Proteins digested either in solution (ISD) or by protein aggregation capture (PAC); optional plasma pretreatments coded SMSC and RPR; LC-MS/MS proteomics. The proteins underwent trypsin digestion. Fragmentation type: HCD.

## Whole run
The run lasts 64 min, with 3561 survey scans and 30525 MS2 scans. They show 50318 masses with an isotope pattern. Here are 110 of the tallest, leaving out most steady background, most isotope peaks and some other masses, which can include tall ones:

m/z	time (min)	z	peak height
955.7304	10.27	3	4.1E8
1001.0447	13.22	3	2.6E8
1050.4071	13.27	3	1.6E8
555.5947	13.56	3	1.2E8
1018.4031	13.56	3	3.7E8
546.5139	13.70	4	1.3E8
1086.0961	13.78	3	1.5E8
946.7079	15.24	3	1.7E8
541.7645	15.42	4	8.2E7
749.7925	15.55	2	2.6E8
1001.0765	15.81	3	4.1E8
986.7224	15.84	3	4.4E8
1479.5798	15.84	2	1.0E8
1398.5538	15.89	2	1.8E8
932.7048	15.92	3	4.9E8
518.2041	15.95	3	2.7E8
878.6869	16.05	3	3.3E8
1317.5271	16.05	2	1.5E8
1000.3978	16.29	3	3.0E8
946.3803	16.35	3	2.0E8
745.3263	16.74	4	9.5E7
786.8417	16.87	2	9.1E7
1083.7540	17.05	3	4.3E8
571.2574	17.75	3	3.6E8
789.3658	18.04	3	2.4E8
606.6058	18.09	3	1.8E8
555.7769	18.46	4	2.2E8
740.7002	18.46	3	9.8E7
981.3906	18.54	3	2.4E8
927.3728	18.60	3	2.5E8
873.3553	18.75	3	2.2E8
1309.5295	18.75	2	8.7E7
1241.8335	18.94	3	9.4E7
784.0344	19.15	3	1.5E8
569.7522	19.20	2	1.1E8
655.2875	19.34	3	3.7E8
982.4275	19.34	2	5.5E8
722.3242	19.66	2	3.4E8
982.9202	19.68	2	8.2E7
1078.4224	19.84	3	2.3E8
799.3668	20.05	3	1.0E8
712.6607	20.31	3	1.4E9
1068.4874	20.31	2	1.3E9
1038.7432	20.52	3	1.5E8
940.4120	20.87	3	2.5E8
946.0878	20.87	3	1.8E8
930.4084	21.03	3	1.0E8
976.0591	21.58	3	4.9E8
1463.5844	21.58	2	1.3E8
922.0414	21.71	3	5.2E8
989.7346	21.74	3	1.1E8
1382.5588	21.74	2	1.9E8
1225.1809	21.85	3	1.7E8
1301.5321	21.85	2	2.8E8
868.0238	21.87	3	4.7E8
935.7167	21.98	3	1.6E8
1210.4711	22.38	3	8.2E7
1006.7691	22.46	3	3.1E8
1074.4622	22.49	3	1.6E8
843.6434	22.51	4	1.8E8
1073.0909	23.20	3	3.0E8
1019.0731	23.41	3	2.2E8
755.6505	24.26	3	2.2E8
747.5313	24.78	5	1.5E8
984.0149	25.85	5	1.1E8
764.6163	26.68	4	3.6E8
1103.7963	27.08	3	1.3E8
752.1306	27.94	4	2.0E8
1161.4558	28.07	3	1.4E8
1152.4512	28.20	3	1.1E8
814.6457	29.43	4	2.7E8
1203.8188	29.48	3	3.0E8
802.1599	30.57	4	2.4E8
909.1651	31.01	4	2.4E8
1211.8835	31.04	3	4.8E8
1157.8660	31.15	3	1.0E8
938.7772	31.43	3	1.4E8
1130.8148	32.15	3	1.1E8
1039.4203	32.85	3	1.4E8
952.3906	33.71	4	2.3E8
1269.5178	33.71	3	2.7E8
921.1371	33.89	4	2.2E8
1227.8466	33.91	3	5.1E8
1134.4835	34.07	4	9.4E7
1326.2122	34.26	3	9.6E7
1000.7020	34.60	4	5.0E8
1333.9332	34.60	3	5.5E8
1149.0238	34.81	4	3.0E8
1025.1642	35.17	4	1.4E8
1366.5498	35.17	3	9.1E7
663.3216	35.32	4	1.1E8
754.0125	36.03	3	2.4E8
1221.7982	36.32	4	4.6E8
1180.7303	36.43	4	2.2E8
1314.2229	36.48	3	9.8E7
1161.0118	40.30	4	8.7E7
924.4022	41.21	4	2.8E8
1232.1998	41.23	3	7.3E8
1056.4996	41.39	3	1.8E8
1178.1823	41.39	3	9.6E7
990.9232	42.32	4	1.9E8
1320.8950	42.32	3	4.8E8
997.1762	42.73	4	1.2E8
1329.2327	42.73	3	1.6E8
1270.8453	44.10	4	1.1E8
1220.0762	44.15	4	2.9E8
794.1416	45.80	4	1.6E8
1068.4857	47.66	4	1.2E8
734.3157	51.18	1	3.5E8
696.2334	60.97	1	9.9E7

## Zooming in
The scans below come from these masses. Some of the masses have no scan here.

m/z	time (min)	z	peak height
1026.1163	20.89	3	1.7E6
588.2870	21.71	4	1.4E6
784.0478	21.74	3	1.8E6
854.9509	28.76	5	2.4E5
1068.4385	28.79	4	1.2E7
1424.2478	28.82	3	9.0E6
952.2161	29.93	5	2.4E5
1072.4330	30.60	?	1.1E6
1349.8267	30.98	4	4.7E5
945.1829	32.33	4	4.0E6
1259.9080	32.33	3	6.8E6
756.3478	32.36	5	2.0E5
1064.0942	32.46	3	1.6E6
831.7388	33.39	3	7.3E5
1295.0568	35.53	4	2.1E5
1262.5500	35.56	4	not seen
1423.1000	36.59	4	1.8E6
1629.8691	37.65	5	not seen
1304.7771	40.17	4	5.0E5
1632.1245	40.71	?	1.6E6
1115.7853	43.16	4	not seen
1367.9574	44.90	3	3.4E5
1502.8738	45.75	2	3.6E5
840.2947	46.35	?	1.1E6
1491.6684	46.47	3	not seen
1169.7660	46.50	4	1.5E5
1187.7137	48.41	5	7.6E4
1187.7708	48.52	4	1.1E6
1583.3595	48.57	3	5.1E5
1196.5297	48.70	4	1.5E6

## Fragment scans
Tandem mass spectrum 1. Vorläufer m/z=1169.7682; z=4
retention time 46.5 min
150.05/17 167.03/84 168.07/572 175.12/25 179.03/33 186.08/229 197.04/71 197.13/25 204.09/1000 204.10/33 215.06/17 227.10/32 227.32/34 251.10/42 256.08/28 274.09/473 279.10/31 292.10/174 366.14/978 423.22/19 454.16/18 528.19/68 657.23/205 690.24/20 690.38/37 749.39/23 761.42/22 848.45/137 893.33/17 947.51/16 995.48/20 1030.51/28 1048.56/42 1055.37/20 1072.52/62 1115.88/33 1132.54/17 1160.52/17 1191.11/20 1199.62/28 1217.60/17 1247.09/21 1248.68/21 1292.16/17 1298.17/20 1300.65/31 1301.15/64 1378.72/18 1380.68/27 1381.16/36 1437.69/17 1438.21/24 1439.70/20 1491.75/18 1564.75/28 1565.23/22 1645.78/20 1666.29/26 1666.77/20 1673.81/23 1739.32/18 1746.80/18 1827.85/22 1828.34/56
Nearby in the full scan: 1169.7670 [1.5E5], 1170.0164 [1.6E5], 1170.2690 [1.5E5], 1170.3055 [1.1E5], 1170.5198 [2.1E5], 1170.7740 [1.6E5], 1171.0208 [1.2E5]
Putative peptide: no reliable match

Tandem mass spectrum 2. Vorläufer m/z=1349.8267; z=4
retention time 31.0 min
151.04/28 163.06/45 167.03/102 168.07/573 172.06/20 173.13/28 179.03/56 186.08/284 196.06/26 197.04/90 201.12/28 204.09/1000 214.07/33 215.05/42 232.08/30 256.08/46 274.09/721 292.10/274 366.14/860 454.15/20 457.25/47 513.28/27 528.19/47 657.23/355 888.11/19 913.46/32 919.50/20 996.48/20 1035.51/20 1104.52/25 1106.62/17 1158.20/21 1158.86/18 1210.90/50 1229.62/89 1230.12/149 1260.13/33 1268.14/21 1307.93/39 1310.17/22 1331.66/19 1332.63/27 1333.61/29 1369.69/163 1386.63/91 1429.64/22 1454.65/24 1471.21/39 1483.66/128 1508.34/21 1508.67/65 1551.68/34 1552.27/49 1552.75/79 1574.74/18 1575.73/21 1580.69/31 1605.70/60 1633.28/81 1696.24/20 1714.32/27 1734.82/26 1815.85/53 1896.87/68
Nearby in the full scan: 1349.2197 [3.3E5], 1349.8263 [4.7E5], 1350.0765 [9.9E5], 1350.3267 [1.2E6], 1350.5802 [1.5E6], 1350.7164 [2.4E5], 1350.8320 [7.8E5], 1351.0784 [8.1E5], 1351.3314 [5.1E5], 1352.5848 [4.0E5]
Putative peptide: no confident match

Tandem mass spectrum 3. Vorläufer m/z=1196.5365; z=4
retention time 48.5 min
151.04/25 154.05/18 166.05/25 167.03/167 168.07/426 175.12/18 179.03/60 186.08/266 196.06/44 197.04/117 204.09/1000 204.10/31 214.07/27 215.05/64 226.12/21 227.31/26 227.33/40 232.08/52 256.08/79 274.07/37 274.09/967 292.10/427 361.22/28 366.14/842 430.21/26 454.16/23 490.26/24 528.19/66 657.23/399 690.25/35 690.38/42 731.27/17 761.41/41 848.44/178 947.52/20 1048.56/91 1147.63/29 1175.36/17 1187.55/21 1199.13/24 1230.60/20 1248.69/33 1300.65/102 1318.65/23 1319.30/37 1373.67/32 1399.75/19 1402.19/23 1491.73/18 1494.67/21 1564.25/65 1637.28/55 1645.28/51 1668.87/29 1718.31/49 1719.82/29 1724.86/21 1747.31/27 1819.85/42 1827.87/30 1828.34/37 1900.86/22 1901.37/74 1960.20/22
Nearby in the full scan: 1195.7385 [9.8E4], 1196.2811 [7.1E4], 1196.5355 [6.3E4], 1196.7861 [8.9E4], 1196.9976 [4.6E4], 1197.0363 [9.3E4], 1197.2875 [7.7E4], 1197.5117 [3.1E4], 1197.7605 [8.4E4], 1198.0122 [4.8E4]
Putative peptide: GC[Carbamidomethyl]VLLSYLNETVTVSASLESVR with an N-glycan of about 2385 Da, composition not settled, taking the precursor as the M+1 isotope peak
ID confidence: 0.90
Ion assignments: 168.07 -> ox HexNAc-2H2O | 175.12 -> y1 | 186.08 -> ox HexNAc-H2O | 204.09 -> ox HexNAc | 361.22 -> y3 | 366.14 -> ox HexHexNAc | 430.21 -> b4 | 490.26 -> y4 | 528.19 -> ox Hex2HexNAc | 690.38 -> y6 | 761.41 -> y7 | 848.44 -> y8 | 947.52 -> y9 | 1048.56 -> y10 | 1147.63 -> y11 | 1199.13 -> Y0++ | 1248.69 -> y12 | 1300.65 -> Y1++ | 1373.67 -> Y1+Fuc++ | 1402.19 -> Y2++ | 1564.25 -> Y4++ | 1645.28 -> Y5++

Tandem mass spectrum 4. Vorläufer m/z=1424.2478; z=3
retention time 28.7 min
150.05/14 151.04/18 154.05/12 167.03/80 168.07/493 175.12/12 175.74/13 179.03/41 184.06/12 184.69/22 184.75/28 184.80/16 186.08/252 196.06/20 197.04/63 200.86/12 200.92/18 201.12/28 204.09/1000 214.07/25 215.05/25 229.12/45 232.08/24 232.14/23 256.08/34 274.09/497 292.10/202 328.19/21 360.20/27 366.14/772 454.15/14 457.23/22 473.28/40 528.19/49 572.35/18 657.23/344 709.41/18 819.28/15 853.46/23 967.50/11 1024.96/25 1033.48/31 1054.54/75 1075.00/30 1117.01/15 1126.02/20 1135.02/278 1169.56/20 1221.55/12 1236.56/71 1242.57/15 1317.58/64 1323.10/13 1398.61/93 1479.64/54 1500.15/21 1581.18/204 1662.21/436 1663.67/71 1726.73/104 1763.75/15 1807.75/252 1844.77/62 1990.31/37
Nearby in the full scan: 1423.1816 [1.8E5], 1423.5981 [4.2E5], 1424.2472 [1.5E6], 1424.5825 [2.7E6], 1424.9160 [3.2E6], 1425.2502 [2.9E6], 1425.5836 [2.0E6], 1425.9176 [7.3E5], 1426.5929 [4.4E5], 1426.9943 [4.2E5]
Putative peptide: DIVEYYNDSNGSHVLQGR and an N-glycan of composition HexNAc4Hex5NeuAc2 (+2204.772 Da), position not fixed by the fragments
ID confidence: 0.90
Ion assignments: 168.07 -> ox HexNAc-2H2O | 175.12 -> y1 | 186.08 -> ox HexNAc-H2O | 201.12 -> a2 | 204.09 -> ox HexNAc | 229.12 -> b2 | 232.14 -> y2 | 274.09 -> ox NeuAc-H2O | 292.10 -> ox NeuAc | 328.19 -> b3 | 360.20 -> y3 | 366.14 -> ox HexHexNAc | 457.23 -> b4 | 473.28 -> y4 | 528.19 -> ox Hex2HexNAc | 572.35 -> y5 | 657.23 -> ox HexHexNAcNeuAc | 709.41 -> y6 | 853.46 -> y8 | 967.50 -> y9 | 1033.48 -> Y0++ | 1054.54 -> y10 | 1135.02 -> Y1++ | 1169.56 -> y11 | 1236.56 -> Y2++ | 1317.58 -> Y3++ | 1398.61 -> Y4++ | 1479.64 -> Y5++

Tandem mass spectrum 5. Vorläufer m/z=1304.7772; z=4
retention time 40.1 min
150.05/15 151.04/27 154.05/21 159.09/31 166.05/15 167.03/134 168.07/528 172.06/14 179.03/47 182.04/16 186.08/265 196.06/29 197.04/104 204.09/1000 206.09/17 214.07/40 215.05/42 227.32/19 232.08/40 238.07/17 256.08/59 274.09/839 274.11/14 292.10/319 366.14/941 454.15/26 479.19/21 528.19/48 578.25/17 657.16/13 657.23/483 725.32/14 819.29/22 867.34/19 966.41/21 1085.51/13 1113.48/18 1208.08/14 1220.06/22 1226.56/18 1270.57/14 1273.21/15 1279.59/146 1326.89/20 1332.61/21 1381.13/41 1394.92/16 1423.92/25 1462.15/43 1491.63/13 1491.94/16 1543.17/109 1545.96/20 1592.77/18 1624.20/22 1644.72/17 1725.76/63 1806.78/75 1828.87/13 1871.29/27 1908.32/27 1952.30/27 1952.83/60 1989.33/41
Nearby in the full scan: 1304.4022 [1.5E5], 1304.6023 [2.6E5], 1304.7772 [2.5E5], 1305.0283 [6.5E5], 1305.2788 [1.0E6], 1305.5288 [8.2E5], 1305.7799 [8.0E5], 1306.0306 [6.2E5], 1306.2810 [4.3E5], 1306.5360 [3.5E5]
Putative peptide: MAWPEDHVFISTPSFNYTGR carrying about 2861 Da of N-glycan of unsettled composition
ID confidence: 0.90
Ion assignments: 159.09 -> immonium W | 168.07 -> ox HexNAc-2H2O | 186.08 -> ox HexNAc-H2O | 204.09 -> ox HexNAc | 274.09 -> ox NeuAc-H2O | 292.10 -> ox NeuAc | 366.14 -> ox HexHexNAc | 479.19 -> internal PEDH | 528.19 -> ox Hex2HexNAc | 578.25 -> internal PEDHV | 657.23 -> ox HexHexNAcNeuAc | 725.32 -> internal PEDHVF | 867.34 -> b7 | 966.41 -> b8 | 1113.48 -> b9 | 1226.56 -> b10 | 1279.59 -> Y1++ | 1381.13 -> Y2++ | 1462.15 -> Y3++ | 1543.17 -> Y4++ | 1624.20 -> Y5++

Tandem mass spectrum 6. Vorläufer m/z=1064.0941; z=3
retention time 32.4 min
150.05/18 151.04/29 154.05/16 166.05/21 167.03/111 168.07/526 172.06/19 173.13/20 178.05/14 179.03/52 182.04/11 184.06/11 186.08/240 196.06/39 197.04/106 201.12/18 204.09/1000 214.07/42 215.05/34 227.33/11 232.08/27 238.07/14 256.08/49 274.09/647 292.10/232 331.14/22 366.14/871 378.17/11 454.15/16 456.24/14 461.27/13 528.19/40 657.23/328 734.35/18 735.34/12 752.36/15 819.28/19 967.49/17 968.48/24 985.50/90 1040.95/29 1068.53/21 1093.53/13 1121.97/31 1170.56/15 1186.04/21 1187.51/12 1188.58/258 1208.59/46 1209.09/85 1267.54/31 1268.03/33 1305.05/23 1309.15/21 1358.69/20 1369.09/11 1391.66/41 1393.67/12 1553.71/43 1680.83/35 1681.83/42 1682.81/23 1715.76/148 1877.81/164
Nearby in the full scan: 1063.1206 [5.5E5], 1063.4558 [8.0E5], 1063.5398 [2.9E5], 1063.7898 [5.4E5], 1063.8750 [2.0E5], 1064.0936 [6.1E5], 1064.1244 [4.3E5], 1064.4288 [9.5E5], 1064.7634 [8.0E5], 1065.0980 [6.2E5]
Putative peptide: ETFFN[Glycan:HexNAc4Hex5NeuAc2]LSK
ID confidence: 0.90
Ion assignments: 168.07 -> ox HexNAc-2H2O | 173.13 -> internal LS-CO | 186.08 -> ox HexNAc-H2O | 201.12 -> internal LS | 204.09 -> ox HexNAc | 274.09 -> ox NeuAc-H2O | 292.10 -> ox NeuAc | 366.14 -> ox HexHexNAc | 378.17 -> b3 | 461.27 -> y4 | 528.19 -> ox Hex2HexNAc | 657.23 -> ox HexHexNAcNeuAc | 734.35 -> b6-H2O | 735.34 -> b6-NH3 | 752.36 -> b6 | 985.50 -> Y0 | 1188.58 -> Y1 | 1391.66 -> Y2 | 1553.71 -> Y3 | 1715.76 -> Y4 | 1877.81 -> Y5

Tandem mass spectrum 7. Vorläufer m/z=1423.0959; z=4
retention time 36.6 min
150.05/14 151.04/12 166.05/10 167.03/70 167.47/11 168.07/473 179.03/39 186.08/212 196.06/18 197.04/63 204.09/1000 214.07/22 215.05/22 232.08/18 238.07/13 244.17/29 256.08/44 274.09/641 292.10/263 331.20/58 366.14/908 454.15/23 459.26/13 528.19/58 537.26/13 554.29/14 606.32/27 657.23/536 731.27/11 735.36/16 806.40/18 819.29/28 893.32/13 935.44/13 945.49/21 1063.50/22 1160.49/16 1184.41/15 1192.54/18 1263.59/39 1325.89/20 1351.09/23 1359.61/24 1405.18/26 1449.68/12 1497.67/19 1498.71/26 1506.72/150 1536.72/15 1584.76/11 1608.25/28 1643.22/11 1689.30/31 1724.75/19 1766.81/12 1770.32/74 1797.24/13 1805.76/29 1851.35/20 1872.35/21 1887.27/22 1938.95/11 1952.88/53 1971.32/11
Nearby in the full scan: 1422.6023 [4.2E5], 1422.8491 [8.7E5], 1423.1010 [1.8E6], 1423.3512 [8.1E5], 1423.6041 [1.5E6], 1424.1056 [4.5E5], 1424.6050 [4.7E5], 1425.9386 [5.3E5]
Putative peptide: LPTQNITFQTESSVAEQEAEFQSPK, glycosylated (about 2880 Da of glycan, composition uncertain)
ID confidence: 0.90
Ion assignments: 168.07 -> ox HexNAc-2H2O | 186.08 -> ox HexNAc-H2O | 204.09 -> ox HexNAc | 244.17 -> y2 | 331.20 -> y3 | 366.14 -> ox HexHexNAc | 459.26 -> y4 | 528.19 -> ox Hex2HexNAc | 537.26 -> b5-NH3 | 554.29 -> b5 | 606.32 -> y5 | 735.36 -> y6 | 806.40 -> y7 | 935.44 -> y8 | 1063.50 -> y9 | 1192.54 -> y10 | 1263.59 -> y11 | 1405.18 -> Y0++ | 1449.68 -> y13 | 1506.72 -> Y1++ | 1536.72 -> y14 | 1608.25 -> Y2++ | 1766.81 -> y16 | 1770.32 -> Y4++ | 1851.35 -> Y5++

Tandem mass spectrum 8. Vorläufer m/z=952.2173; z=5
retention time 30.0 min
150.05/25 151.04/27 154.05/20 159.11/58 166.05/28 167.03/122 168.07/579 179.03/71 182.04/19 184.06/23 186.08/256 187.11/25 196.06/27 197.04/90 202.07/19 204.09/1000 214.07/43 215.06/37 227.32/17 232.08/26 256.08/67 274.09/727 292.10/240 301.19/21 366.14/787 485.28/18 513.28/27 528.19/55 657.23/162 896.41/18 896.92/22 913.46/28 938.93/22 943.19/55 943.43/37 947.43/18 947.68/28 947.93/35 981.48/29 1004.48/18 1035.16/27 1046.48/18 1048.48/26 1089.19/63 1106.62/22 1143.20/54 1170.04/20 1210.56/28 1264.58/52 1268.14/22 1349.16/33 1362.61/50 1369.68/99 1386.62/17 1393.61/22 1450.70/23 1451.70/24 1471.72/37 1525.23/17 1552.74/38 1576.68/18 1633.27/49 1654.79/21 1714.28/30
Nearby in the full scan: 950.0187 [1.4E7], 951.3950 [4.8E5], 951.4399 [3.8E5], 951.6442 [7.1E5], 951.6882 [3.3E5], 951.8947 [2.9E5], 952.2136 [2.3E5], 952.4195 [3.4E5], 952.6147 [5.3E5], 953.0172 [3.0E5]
Putative peptide: no peptide assigned

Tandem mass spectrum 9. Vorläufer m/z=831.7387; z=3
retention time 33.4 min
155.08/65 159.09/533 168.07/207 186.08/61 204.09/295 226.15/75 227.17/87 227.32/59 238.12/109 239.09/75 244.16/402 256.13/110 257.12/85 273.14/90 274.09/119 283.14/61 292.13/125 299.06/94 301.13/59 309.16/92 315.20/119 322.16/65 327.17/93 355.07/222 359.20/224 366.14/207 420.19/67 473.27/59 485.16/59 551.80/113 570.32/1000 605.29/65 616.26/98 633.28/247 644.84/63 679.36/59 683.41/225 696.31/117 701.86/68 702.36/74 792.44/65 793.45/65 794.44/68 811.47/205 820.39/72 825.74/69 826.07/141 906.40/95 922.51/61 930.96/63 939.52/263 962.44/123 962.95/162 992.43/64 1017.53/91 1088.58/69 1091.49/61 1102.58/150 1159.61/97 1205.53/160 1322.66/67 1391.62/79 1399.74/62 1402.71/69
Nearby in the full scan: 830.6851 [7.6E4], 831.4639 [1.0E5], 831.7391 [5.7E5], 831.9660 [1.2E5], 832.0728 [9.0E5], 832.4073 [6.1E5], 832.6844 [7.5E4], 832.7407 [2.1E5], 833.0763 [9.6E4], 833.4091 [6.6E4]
Putative peptide: SGSSSNIGSNTVNWYQQLPGTAPK
ID confidence: 0.99
Ion assignments: 155.08 -> internal PG | 159.09 -> immonium W | 226.15 -> y2-H2O | 238.12 -> internal PGT-H2O | 244.16 -> y2 | 256.13 -> internal PGT | 257.12 -> internal QQ | 273.14 -> internal NW-CO | 292.13 -> internal YQ | 301.13 -> internal NW | 315.20 -> y3 | 327.17 -> internal PGTA | 420.19 -> internal YQQ | 473.27 -> y5 | 551.80 -> y10++ | 570.32 -> y6 | 605.29 -> a7 | 616.26 -> b7-NH3 | 633.28 -> b7 | 644.84 -> y11++ | 683.41 -> y7 | 701.86 -> y12++ | 702.36 -> y12++ isotope | 793.45 -> y8-H2O | 794.44 -> y8-NH3 | 811.47 -> y8 | 825.74 -> precursor-H2O+++ | 826.07 -> precursor-NH3+++ | 922.51 -> y9-NH3 | 930.96 -> y17++ | 939.52 -> y9 | 992.43 -> b11 | 1091.49 -> b12 | 1102.58 -> y10 | 1205.53 -> b13 | 1391.62 -> b14 | 1402.71 -> y12

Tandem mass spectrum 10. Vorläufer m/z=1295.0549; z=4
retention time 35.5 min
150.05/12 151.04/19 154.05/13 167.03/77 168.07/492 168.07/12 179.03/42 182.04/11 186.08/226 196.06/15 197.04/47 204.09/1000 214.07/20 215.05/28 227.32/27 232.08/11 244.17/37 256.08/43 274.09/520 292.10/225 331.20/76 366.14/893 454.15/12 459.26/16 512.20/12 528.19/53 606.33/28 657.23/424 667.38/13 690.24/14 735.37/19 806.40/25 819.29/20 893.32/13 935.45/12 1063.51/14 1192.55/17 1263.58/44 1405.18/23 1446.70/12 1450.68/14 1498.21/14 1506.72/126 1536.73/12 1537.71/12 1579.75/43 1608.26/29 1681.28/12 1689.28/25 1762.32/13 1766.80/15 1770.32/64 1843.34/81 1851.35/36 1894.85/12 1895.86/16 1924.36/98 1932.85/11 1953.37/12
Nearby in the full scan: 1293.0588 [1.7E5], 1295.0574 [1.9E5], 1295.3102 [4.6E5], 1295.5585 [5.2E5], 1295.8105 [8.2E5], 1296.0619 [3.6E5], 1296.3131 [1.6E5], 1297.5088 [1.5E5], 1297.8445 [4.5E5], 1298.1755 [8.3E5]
Putative peptide: LPTQNITFQTESSVAEQEAEFQSPK carrying about 2368 Da of N-glycan of unsettled composition
ID confidence: 0.90
Ion assignments: 168.07 -> ox HexNAc-2H2O | 186.08 -> ox HexNAc-H2O | 204.09 -> ox HexNAc | 244.17 -> y2 | 274.09 -> ox NeuAc-H2O | 292.10 -> ox NeuAc | 331.20 -> y3 | 366.14 -> ox HexHexNAc | 459.26 -> y4 | 512.20 -> ox HexHexNAcFuc | 528.19 -> ox Hex2HexNAc | 606.33 -> y5 | 657.23 -> ox HexHexNAcNeuAc | 667.38 -> b6 | 735.37 -> y6 | 806.40 -> y7 | 935.45 -> y8 | 1063.51 -> y9 | 1192.55 -> y10 | 1263.58 -> y11 | 1405.18 -> Y0++ | 1506.72 -> Y1++ | 1536.73 -> y14 | 1579.75 -> Y1+Fuc++ | 1608.26 -> Y2++ | 1681.28 -> Y2+Fuc++ | 1689.28 -> Y3++ | 1766.80 -> y16 | 1770.32 -> Y4++ | 1851.35 -> Y5++ | 1894.85 -> y17 | 1895.86 -> y17 isotope

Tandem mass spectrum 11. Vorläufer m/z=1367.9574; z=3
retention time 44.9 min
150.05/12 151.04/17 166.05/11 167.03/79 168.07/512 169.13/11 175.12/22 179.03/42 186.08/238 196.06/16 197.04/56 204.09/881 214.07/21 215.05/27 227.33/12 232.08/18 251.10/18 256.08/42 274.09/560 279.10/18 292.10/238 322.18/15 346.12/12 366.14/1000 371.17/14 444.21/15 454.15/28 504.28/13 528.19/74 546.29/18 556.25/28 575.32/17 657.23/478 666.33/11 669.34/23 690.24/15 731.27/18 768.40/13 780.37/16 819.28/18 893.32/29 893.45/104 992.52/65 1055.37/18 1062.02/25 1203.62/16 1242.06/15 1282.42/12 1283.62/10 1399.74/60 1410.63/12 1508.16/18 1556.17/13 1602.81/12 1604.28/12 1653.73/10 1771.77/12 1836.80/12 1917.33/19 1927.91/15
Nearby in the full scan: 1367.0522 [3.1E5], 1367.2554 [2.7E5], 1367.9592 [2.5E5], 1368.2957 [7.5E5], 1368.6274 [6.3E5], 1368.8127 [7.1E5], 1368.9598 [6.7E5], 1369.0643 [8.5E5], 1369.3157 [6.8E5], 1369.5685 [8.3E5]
Putative peptide: none found

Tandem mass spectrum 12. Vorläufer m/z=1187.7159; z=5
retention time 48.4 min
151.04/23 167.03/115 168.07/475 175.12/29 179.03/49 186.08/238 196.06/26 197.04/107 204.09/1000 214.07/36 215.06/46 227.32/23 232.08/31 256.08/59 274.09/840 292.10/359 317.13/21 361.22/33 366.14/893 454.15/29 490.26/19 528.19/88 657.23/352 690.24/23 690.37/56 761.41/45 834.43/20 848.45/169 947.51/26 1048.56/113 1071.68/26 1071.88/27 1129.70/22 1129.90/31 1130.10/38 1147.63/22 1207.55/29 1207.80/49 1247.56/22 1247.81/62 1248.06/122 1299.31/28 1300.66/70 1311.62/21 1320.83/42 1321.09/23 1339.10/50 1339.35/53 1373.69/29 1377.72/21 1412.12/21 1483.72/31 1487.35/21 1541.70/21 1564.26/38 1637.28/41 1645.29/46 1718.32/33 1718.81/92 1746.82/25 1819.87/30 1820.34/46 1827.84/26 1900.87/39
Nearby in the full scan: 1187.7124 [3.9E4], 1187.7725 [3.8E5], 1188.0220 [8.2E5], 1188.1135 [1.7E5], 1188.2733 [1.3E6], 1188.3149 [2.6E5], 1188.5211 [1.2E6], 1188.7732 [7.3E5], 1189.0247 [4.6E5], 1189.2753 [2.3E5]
Putative peptide: GC[Carbamidomethyl]VLLSYLNETVTVSASLESVR, glycosylated (about 3535 Da of glycan, composition uncertain), taking the precursor as the M+2 isotope peak
ID confidence: 0.90
Ion assignments: 168.07 -> ox HexNAc-2H2O | 175.12 -> y1 | 186.08 -> ox HexNAc-H2O | 204.09 -> ox HexNAc | 274.09 -> ox NeuAc-H2O | 292.10 -> ox NeuAc | 317.13 -> b3 | 361.22 -> y3 | 366.14 -> ox HexHexNAc | 490.26 -> y4 | 528.19 -> ox Hex2HexNAc | 657.23 -> ox HexHexNAcNeuAc | 690.37 -> y6 | 761.41 -> y7 | 848.45 -> y8 | 947.51 -> y9 | 1048.56 -> y10 | 1147.63 -> y11 | 1300.66 -> Y1++ | 1373.69 -> Y1+Fuc++ | 1377.72 -> y13 | 1564.26 -> Y4++ | 1645.29 -> Y5++

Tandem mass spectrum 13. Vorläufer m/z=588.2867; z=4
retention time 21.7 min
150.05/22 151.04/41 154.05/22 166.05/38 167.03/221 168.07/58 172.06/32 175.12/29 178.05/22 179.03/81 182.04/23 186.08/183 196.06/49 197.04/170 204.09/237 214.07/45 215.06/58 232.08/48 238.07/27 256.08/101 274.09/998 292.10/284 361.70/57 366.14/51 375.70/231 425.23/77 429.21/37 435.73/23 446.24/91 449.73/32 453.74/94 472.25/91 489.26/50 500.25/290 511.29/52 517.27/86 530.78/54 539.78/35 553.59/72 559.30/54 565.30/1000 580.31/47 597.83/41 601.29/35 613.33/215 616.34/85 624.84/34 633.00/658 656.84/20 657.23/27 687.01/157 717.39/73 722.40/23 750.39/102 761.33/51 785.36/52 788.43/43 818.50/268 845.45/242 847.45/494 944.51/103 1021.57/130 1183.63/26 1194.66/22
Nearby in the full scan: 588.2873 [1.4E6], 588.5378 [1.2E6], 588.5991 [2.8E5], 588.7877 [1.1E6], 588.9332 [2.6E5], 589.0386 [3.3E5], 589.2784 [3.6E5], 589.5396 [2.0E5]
Putative peptide: RVEDLHVGATVAPSSR and O-linked sugar of composition HexNAc1Hex1NeuAc1 (+656.228 Da), position not fixed by the fragments
ID confidence: 0.90
Ion assignments: 168.07 -> ox HexNAc-2H2O | 175.12 -> y1 | 186.08 -> ox HexNAc-H2O | 204.09 -> ox HexNAc | 274.09 -> ox NeuAc-H2O | 292.10 -> ox NeuAc | 366.14 -> ox HexHexNAc | 375.70 -> b6++ | 425.23 -> b7++ | 429.21 -> y4-NH3 | 446.24 -> y4 | 453.74 -> b8++ | 472.25 -> a4 | 489.26 -> b9++ | 500.25 -> b4 | 517.27 -> y5 | 530.78 -> b10-H2O++ | 539.78 -> b10++ | 565.30 -> Y0+++ | 580.31 -> b11-H2O++ | 597.83 -> y12++ | 613.33 -> b5 | 616.34 -> y6 | 624.84 -> b12++ | 633.00 -> Y1+++ | 657.23 -> ox HexHexNAcNeuAc | 717.39 -> y7 | 722.40 -> a6 | 750.39 -> b6 | 788.43 -> y8 | 845.45 -> y9 | 847.45 -> Y0++ | 944.51 -> y10 | 1194.66 -> y12

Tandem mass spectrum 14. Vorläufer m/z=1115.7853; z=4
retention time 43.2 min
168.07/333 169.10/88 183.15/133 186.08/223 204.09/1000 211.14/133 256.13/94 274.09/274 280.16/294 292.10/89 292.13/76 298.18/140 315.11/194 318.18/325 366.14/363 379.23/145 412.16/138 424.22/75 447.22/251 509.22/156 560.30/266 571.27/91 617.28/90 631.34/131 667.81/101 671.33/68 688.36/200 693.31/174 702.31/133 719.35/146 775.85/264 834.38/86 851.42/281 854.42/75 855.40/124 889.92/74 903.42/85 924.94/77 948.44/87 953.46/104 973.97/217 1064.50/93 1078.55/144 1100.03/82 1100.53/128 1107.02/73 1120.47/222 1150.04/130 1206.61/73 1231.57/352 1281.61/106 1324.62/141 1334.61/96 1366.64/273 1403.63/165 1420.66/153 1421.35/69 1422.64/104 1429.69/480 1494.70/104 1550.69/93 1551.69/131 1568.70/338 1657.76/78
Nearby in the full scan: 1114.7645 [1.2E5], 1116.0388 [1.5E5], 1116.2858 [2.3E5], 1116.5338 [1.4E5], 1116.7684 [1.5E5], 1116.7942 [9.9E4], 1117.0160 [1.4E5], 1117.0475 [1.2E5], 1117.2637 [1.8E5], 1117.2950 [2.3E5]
Putative peptide: VPTNYEVISSPAVTVSSTPSETGYSGPAVSSSYEHGKAPEHPR at M+1
ID confidence: 0.35
Not ruled out: another sequence or form (confidence 0.65)
Ion assignments: 280.16 -> b3-H2O | 298.18 -> b3 | 688.36 -> y6-H2O | 719.35 -> y20+++ | 924.94 -> y17++ | 953.46 -> y18++ | 1107.02 -> y21++ | 1494.70 -> y13 | 1551.69 -> y30++

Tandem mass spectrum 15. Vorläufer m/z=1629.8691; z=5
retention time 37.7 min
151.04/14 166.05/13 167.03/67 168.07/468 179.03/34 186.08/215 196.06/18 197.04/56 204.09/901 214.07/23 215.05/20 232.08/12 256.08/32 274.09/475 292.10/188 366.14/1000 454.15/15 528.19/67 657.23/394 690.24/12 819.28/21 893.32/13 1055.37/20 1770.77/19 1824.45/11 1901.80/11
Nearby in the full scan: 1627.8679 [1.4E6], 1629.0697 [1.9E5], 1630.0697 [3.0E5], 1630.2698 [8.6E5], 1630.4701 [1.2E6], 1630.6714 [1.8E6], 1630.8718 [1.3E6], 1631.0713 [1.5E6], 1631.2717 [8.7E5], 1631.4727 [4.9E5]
Putative peptide: unassigned

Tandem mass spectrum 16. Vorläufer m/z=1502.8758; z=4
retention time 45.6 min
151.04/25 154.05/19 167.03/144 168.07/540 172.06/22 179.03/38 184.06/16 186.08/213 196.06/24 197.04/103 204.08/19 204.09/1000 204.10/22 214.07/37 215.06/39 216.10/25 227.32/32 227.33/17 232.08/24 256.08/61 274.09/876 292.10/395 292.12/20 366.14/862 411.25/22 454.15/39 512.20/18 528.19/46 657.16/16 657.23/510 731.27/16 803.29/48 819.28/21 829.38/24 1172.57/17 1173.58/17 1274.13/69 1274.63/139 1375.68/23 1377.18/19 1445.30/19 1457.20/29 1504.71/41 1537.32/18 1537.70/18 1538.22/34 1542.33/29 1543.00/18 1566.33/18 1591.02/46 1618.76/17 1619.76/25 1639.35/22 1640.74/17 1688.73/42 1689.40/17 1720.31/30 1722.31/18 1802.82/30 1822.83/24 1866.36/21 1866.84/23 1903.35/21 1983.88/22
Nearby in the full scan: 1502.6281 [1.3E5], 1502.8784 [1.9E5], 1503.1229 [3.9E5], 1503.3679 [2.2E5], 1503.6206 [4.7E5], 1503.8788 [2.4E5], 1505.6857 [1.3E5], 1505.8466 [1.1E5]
Putative peptide: SQILEGLGFN[Glycan:HexNAc6Hex7Fuc1NeuAc4]LTELSESDVHR at M+1
ID confidence: 0.90
Ion assignments: 168.07 -> ox HexNAc-2H2O | 186.08 -> ox HexNAc-H2O | 204.09 -> ox HexNAc | 216.10 -> b2 | 274.09 -> ox NeuAc-H2O | 292.10 -> ox NeuAc | 366.14 -> ox HexHexNAc | 411.25 -> y3 | 512.20 -> ox HexHexNAcFuc | 528.19 -> ox Hex2HexNAc | 657.23 -> ox HexHexNAcNeuAc | 829.38 -> y7 | 1172.57 -> y10 | 1173.58 -> y10 isotope | 1274.13 -> Y1++ | 1274.63 -> Y1++ isotope | 1375.68 -> Y2++ | 1537.70 -> Y4++ | 1618.76 -> Y5++

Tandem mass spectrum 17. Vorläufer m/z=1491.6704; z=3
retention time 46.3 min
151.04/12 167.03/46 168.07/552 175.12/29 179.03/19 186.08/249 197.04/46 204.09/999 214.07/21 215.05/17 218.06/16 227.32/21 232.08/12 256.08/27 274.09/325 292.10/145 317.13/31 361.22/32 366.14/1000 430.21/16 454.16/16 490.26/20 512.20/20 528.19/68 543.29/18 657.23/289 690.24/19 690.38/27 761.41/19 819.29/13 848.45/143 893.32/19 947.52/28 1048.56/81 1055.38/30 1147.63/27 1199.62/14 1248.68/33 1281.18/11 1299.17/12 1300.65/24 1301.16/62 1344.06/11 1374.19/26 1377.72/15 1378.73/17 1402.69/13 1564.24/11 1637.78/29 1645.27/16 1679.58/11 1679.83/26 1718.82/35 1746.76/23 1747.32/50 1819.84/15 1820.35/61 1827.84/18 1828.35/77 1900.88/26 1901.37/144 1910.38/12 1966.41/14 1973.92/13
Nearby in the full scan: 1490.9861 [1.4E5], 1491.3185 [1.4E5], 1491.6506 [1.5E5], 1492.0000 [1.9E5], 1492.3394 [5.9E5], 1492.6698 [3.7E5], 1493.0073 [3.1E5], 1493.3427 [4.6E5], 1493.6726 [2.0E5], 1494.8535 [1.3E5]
Putative peptide: GC[Carbamidomethyl]VLLSYLNETVTVSASLESVR plus an N-glycan near 2076 Da; its composition is open
ID confidence: 0.90
Ion assignments: 168.07 -> ox HexNAc-2H2O | 175.12 -> y1 | 186.08 -> ox HexNAc-H2O | 204.09 -> ox HexNAc | 218.06 -> b2 | 274.09 -> ox NeuAc-H2O | 292.10 -> ox NeuAc | 317.13 -> b3 | 361.22 -> y3 | 366.14 -> ox HexHexNAc | 430.21 -> b4 | 490.26 -> y4 | 528.19 -> ox Hex2HexNAc | 543.29 -> b5 | 657.23 -> ox HexHexNAcNeuAc | 690.38 -> y6 | 761.41 -> y7 | 848.45 -> y8 | 947.52 -> y9 | 1048.56 -> y10 | 1147.63 -> y11 | 1248.68 -> y12 | 1300.65 -> Y1++ | 1301.16 -> Y1++ isotope | 1377.72 -> y13 | 1378.73 -> y13 isotope | 1564.24 -> Y4++ | 1645.27 -> Y5++

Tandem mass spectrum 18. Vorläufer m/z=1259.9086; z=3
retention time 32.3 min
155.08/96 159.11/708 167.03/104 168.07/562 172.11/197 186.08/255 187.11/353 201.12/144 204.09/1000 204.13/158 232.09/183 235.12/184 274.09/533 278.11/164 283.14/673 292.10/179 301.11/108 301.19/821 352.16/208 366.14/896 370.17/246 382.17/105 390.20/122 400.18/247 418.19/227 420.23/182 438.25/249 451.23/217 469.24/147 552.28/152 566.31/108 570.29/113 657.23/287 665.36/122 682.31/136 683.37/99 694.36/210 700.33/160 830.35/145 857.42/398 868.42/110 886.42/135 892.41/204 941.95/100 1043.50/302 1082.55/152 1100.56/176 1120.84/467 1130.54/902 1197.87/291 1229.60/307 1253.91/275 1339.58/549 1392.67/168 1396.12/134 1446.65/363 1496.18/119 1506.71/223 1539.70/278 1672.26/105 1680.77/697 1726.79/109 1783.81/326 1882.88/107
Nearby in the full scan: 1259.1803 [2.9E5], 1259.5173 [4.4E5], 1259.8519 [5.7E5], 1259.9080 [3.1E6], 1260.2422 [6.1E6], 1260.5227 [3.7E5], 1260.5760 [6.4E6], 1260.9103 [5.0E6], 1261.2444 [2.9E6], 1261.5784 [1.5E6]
Putative peptide: SVSGSPGQSVTISC[Carbamidomethyl]TGTSSDVGGYNYVSWYQQHPGK
ID confidence: 0.99
Ion assignments: 155.08 -> internal PG | 159.11 -> a2 | 187.11 -> b2 | 201.12 -> internal VT | 204.13 -> y2 | 232.09 -> internal SGS | 235.12 -> internal HP | 278.11 -> internal YN | 283.14 -> internal PGQ | 301.19 -> y3 | 370.17 -> internal SPGQ | 390.20 -> a5 | 400.18 -> b5-H2O | 418.19 -> b5 | 420.23 -> y4-H2O | 438.25 -> y4 | 469.24 -> internal PGQSV | 566.31 -> y5 | 570.29 -> internal PGQSVT | 682.31 -> b8-H2O | 694.36 -> y6 | 700.33 -> b8 | 857.42 -> y7 | 868.42 -> b10-H2O | 886.42 -> b10 | 892.41 -> y15++ | 941.95 -> y16++ | 1043.50 -> y8 | 1082.55 -> b12-H2O | 1100.56 -> b12 | 1130.54 -> y9 | 1197.87 -> y34+++ | 1229.60 -> y10 | 1253.91 -> precursor-H2O+++ | 1339.58 -> y24++ | 1392.67 -> y11 | 1396.12 -> y25++ | 1446.65 -> y26++ | 1496.18 -> y27++ | 1506.71 -> y12 | 1539.70 -> y28++ | 1672.26 -> y31-NH3++ | 1680.77 -> y31++ | 1726.79 -> y14 | 1783.81 -> y15 | 1882.88 -> y16

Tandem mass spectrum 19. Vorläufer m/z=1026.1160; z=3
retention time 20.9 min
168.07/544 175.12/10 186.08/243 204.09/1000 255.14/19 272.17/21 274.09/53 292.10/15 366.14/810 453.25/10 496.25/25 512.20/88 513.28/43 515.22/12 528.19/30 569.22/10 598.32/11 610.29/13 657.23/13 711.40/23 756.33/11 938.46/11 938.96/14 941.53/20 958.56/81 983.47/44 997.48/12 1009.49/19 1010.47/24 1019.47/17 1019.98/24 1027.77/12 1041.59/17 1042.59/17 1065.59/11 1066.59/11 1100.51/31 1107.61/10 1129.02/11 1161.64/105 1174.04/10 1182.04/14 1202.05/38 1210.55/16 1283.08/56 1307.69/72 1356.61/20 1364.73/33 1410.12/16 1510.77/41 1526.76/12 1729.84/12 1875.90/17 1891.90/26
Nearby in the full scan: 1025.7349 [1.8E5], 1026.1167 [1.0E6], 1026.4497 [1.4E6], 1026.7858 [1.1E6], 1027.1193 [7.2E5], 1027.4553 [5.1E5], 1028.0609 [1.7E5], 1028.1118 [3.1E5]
Putative peptide: TPLTANITK carrying about 2118 Da of N-glycan of unsettled composition
ID confidence: 0.90
Ion assignments: 168.07 -> ox HexNAc-2H2O | 186.08 -> ox HexNAc-H2O | 204.09 -> ox HexNAc | 366.14 -> ox HexHexNAc | 512.20 -> ox HexHexNAcFuc | 528.19 -> ox Hex2HexNAc | 598.32 -> b6 | 711.40 -> b7 | 958.56 -> Y0 | 1161.64 -> Y1 | 1307.69 -> Y1+Fuc | 1364.73 -> Y2 | 1510.77 -> Y2+Fuc | 1526.76 -> Y3

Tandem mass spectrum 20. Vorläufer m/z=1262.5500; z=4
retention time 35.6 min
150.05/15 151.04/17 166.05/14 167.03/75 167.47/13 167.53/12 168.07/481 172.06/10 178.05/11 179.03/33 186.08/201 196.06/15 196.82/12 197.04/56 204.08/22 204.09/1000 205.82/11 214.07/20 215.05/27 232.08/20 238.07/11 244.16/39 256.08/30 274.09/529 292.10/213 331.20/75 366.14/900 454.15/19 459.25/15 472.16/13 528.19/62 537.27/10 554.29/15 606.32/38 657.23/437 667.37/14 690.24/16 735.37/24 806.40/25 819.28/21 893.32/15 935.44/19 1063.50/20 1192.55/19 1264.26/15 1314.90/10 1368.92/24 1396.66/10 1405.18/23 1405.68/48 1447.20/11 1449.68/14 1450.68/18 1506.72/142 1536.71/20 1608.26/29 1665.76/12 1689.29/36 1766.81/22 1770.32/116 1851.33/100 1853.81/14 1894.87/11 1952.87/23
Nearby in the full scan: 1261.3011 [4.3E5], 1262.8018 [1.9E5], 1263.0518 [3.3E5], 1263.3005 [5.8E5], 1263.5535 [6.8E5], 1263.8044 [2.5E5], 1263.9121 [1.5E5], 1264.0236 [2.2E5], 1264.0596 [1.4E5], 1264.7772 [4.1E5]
Putative peptide: LPTQNITFQTESSVAEQEAEFQSPK with an N-glycan of about 2238 Da, composition not settled
ID confidence: 0.90
Ion assignments: 168.07 -> ox HexNAc-2H2O | 186.08 -> ox HexNAc-H2O | 204.09 -> ox HexNAc | 244.16 -> y2 | 274.09 -> ox NeuAc-H2O | 292.10 -> ox NeuAc | 331.20 -> y3 | 366.14 -> ox HexHexNAc | 459.25 -> y4 | 528.19 -> ox Hex2HexNAc | 537.27 -> b5-NH3 | 554.29 -> b5 | 606.32 -> y5 | 657.23 -> ox HexHexNAcNeuAc | 667.37 -> b6 | 735.37 -> y6 | 806.40 -> y7 | 935.44 -> y8 | 1063.50 -> y9 | 1192.55 -> y10 | 1405.18 -> Y0++ | 1405.68 -> Y0++ isotope | 1449.68 -> y13 | 1450.68 -> y13 isotope | 1506.72 -> Y1++ | 1536.71 -> y14 | 1608.26 -> Y2++ | 1665.76 -> y15 | 1689.29 -> Y3++ | 1766.81 -> y16 | 1770.32 -> Y4++ | 1851.33 -> Y5++ | 1894.87 -> y17

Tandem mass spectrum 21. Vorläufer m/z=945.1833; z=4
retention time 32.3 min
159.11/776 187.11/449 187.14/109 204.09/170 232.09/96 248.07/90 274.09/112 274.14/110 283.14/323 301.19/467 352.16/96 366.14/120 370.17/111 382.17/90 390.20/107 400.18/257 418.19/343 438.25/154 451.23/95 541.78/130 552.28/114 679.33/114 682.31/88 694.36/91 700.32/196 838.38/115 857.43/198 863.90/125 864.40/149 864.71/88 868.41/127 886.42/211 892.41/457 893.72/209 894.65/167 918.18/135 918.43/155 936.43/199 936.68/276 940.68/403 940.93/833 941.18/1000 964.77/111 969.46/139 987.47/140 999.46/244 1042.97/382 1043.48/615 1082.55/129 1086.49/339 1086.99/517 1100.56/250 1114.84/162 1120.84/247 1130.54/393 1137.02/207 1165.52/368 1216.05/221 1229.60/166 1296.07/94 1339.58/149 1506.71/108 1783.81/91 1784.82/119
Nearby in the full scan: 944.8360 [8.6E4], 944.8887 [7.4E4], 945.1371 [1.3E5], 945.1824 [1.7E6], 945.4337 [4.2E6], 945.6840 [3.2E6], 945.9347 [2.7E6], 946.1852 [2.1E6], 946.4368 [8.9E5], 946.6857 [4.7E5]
The same neutral mass as scan 18, in a different charge state and at about the same time. Recurring here: that scan's y6, y7, y9, y10, y12, y15, y15++ and y24++.
Putative peptide: SVSGSPGQSVTISC[Carbamidomethyl]TGTSSDVGGYNYVSWYQQHPGK
ID confidence: 0.99
Ion assignments: 159.11 -> a2 | 187.11 -> b2 | 232.09 -> internal SGS | 248.07 -> internal SC[Carbamidomethyl] | 274.14 -> b3 | 283.14 -> internal PGQ | 301.19 -> y3 | 370.17 -> internal SPGQ | 390.20 -> a5 | 400.18 -> b5-H2O | 418.19 -> b5 | 438.25 -> y4 | 682.31 -> b8-H2O | 694.36 -> y6 | 700.32 -> b8 | 857.43 -> y7 | 863.90 -> y14++ | 864.40 -> y14++ isotope | 868.41 -> b10-H2O | 886.42 -> b10 | 892.41 -> y15++ | 940.68 -> precursor-H2O++++ | 940.93 -> precursor-NH3++++ | 941.18 -> precursor-NH3++++ isotope | 964.77 -> y26+++ | 969.46 -> b11-H2O | 987.47 -> b11 | 999.46 -> y17++ | 1042.97 -> y18++ | 1043.48 -> y18++ isotope | 1082.55 -> b12-H2O | 1086.49 -> y19++ | 1086.99 -> y19++ isotope | 1100.56 -> b12 | 1120.84 -> y31+++ | 1130.54 -> y9 | 1137.02 -> y20++ | 1165.52 -> y21++ | 1216.05 -> y22++ | 1229.60 -> y10 | 1296.07 -> y23++ | 1339.58 -> y24++ | 1506.71 -> y12 | 1783.81 -> y15 | 1784.82 -> y15 isotope

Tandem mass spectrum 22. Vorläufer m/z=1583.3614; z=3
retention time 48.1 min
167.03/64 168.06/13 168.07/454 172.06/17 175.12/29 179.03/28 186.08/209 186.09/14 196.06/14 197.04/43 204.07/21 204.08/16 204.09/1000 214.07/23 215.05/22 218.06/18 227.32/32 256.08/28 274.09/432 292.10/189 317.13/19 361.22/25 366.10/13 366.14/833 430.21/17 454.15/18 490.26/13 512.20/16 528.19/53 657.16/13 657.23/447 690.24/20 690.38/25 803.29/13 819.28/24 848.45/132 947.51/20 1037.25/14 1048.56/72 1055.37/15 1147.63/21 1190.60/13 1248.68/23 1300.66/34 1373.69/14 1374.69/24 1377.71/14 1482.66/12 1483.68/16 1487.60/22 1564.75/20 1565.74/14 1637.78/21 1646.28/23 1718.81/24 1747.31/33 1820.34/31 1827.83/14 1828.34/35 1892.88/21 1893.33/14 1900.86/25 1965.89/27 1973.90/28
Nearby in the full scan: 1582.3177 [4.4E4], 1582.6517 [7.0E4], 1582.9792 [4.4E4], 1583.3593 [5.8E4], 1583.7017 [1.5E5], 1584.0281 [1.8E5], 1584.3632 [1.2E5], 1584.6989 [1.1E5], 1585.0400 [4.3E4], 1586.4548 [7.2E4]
Putative peptide: GC[Carbamidomethyl]VLLSYLN[Glycan:HexNAc4Hex5Fuc1NeuAc2]ETVTVSASLESVR
ID confidence: 0.90
Ion assignments: 168.07 -> ox HexNAc-2H2O | 175.12 -> y1 | 186.08 -> ox HexNAc-H2O | 204.09 -> ox HexNAc | 218.06 -> b2 | 274.09 -> ox NeuAc-H2O | 292.10 -> ox NeuAc | 317.13 -> b3 | 361.22 -> y3 | 366.14 -> ox HexHexNAc | 430.21 -> b4 | 490.26 -> y4 | 512.20 -> ox HexHexNAcFuc | 528.19 -> ox Hex2HexNAc | 657.23 -> ox HexHexNAcNeuAc | 690.38 -> y6 | 848.45 -> y8 | 947.51 -> y9 | 1048.56 -> y10 | 1147.63 -> y11 | 1248.68 -> y12 | 1300.66 -> Y1++ | 1373.69 -> Y1+Fuc++ | 1377.71 -> y13

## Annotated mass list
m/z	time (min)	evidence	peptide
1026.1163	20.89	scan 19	TPLTANITK with an N-glycan of about 2118 Da, composition not settled
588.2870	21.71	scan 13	RVEDLHVGATVAPSSR with O-linked sugar of composition HexNAc1Hex1NeuAc1 (+656.228 Da); the site is not settled
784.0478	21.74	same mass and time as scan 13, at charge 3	RVEDLHVGATVAPSSR and O-linked sugar of composition HexNAc1Hex1NeuAc1 (+656.228 Da), position not fixed by the fragments
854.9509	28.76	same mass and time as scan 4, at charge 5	DIVEYYNDSNGSHVLQGR, carrying an N-glycan of composition HexNAc4Hex5NeuAc2 (+2204.772 Da) at an undetermined site
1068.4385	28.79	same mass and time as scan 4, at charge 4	DIVEYYNDSNGSHVLQGR and an N-glycan of composition HexNAc4Hex5NeuAc2 (+2204.772 Da), position not fixed by the fragments
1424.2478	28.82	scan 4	DIVEYYNDSNGSHVLQGR with an N-glycan of composition HexNAc4Hex5NeuAc2 (+2204.772 Da); the site is not settled
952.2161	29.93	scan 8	not assigned
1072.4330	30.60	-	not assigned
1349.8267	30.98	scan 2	not assigned
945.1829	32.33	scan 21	SVSGSPGQSVTISC[Carbamidomethyl]TGTSSDVGGYNYVSWYQQHPGK
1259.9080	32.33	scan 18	SVSGSPGQSVTISC[Carbamidomethyl]TGTSSDVGGYNYVSWYQQHPGK
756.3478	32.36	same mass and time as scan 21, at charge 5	SVSGSPGQSVTISC[Carbamidomethyl]TGTSSDVGGYNYVSWYQQHPGK
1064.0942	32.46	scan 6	ETFFN[Glycan:HexNAc4Hex5NeuAc2]LSK
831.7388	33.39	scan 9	SGSSSNIGSNTVNWYQQLPGTAPK
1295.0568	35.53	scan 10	LPTQNITFQTESSVAEQEAEFQSPK carrying about 2368 Da of N-glycan of unsettled composition
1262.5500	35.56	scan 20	LPTQNITFQTESSVAEQEAEFQSPK with an N-glycan of about 2238 Da, composition not settled
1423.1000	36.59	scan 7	LPTQNITFQTESSVAEQEAEFQSPK carrying about 2880 Da of N-glycan of unsettled composition
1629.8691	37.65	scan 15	not assigned
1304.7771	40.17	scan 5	MAWPEDHVFISTPSFNYTGR with an N-glycan of about 2861 Da, composition not settled
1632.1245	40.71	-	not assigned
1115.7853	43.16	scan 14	VPTNYEVISSPAVTVSSTPSETGYSGPAVSSSYEHGKAPEHPR at M+1 (only a guess)
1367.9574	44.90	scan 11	not assigned
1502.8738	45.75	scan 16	SQILEGLGFN[Glycan:HexNAc6Hex7Fuc1NeuAc4]LTELSESDVHR at M+1
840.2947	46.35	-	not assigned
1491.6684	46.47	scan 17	GC[Carbamidomethyl]VLLSYLNETVTVSASLESVR plus an N-glycan near 2076 Da; its composition is open
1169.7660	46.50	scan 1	not assigned
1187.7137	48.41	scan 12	GC[Carbamidomethyl]VLLSYLNETVTVSASLESVR plus an N-glycan near 3535 Da; its composition is open, taking the precursor as the M+2 isotope peak
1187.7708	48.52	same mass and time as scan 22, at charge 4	GC[Carbamidomethyl]VLLSYLN[Glycan:HexNAc4Hex5Fuc1NeuAc2]ETVTVSASLESVR
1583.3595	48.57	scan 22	GC[Carbamidomethyl]VLLSYLN[Glycan:HexNAc4Hex5Fuc1NeuAc2]ETVTVSASLESVR
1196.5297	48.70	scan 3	GC[Carbamidomethyl]VLLSYLNETVTVSASLESVR, glycosylated (about 2385 Da of glycan, composition uncertain), taking the precursor as the M+1 isotope peak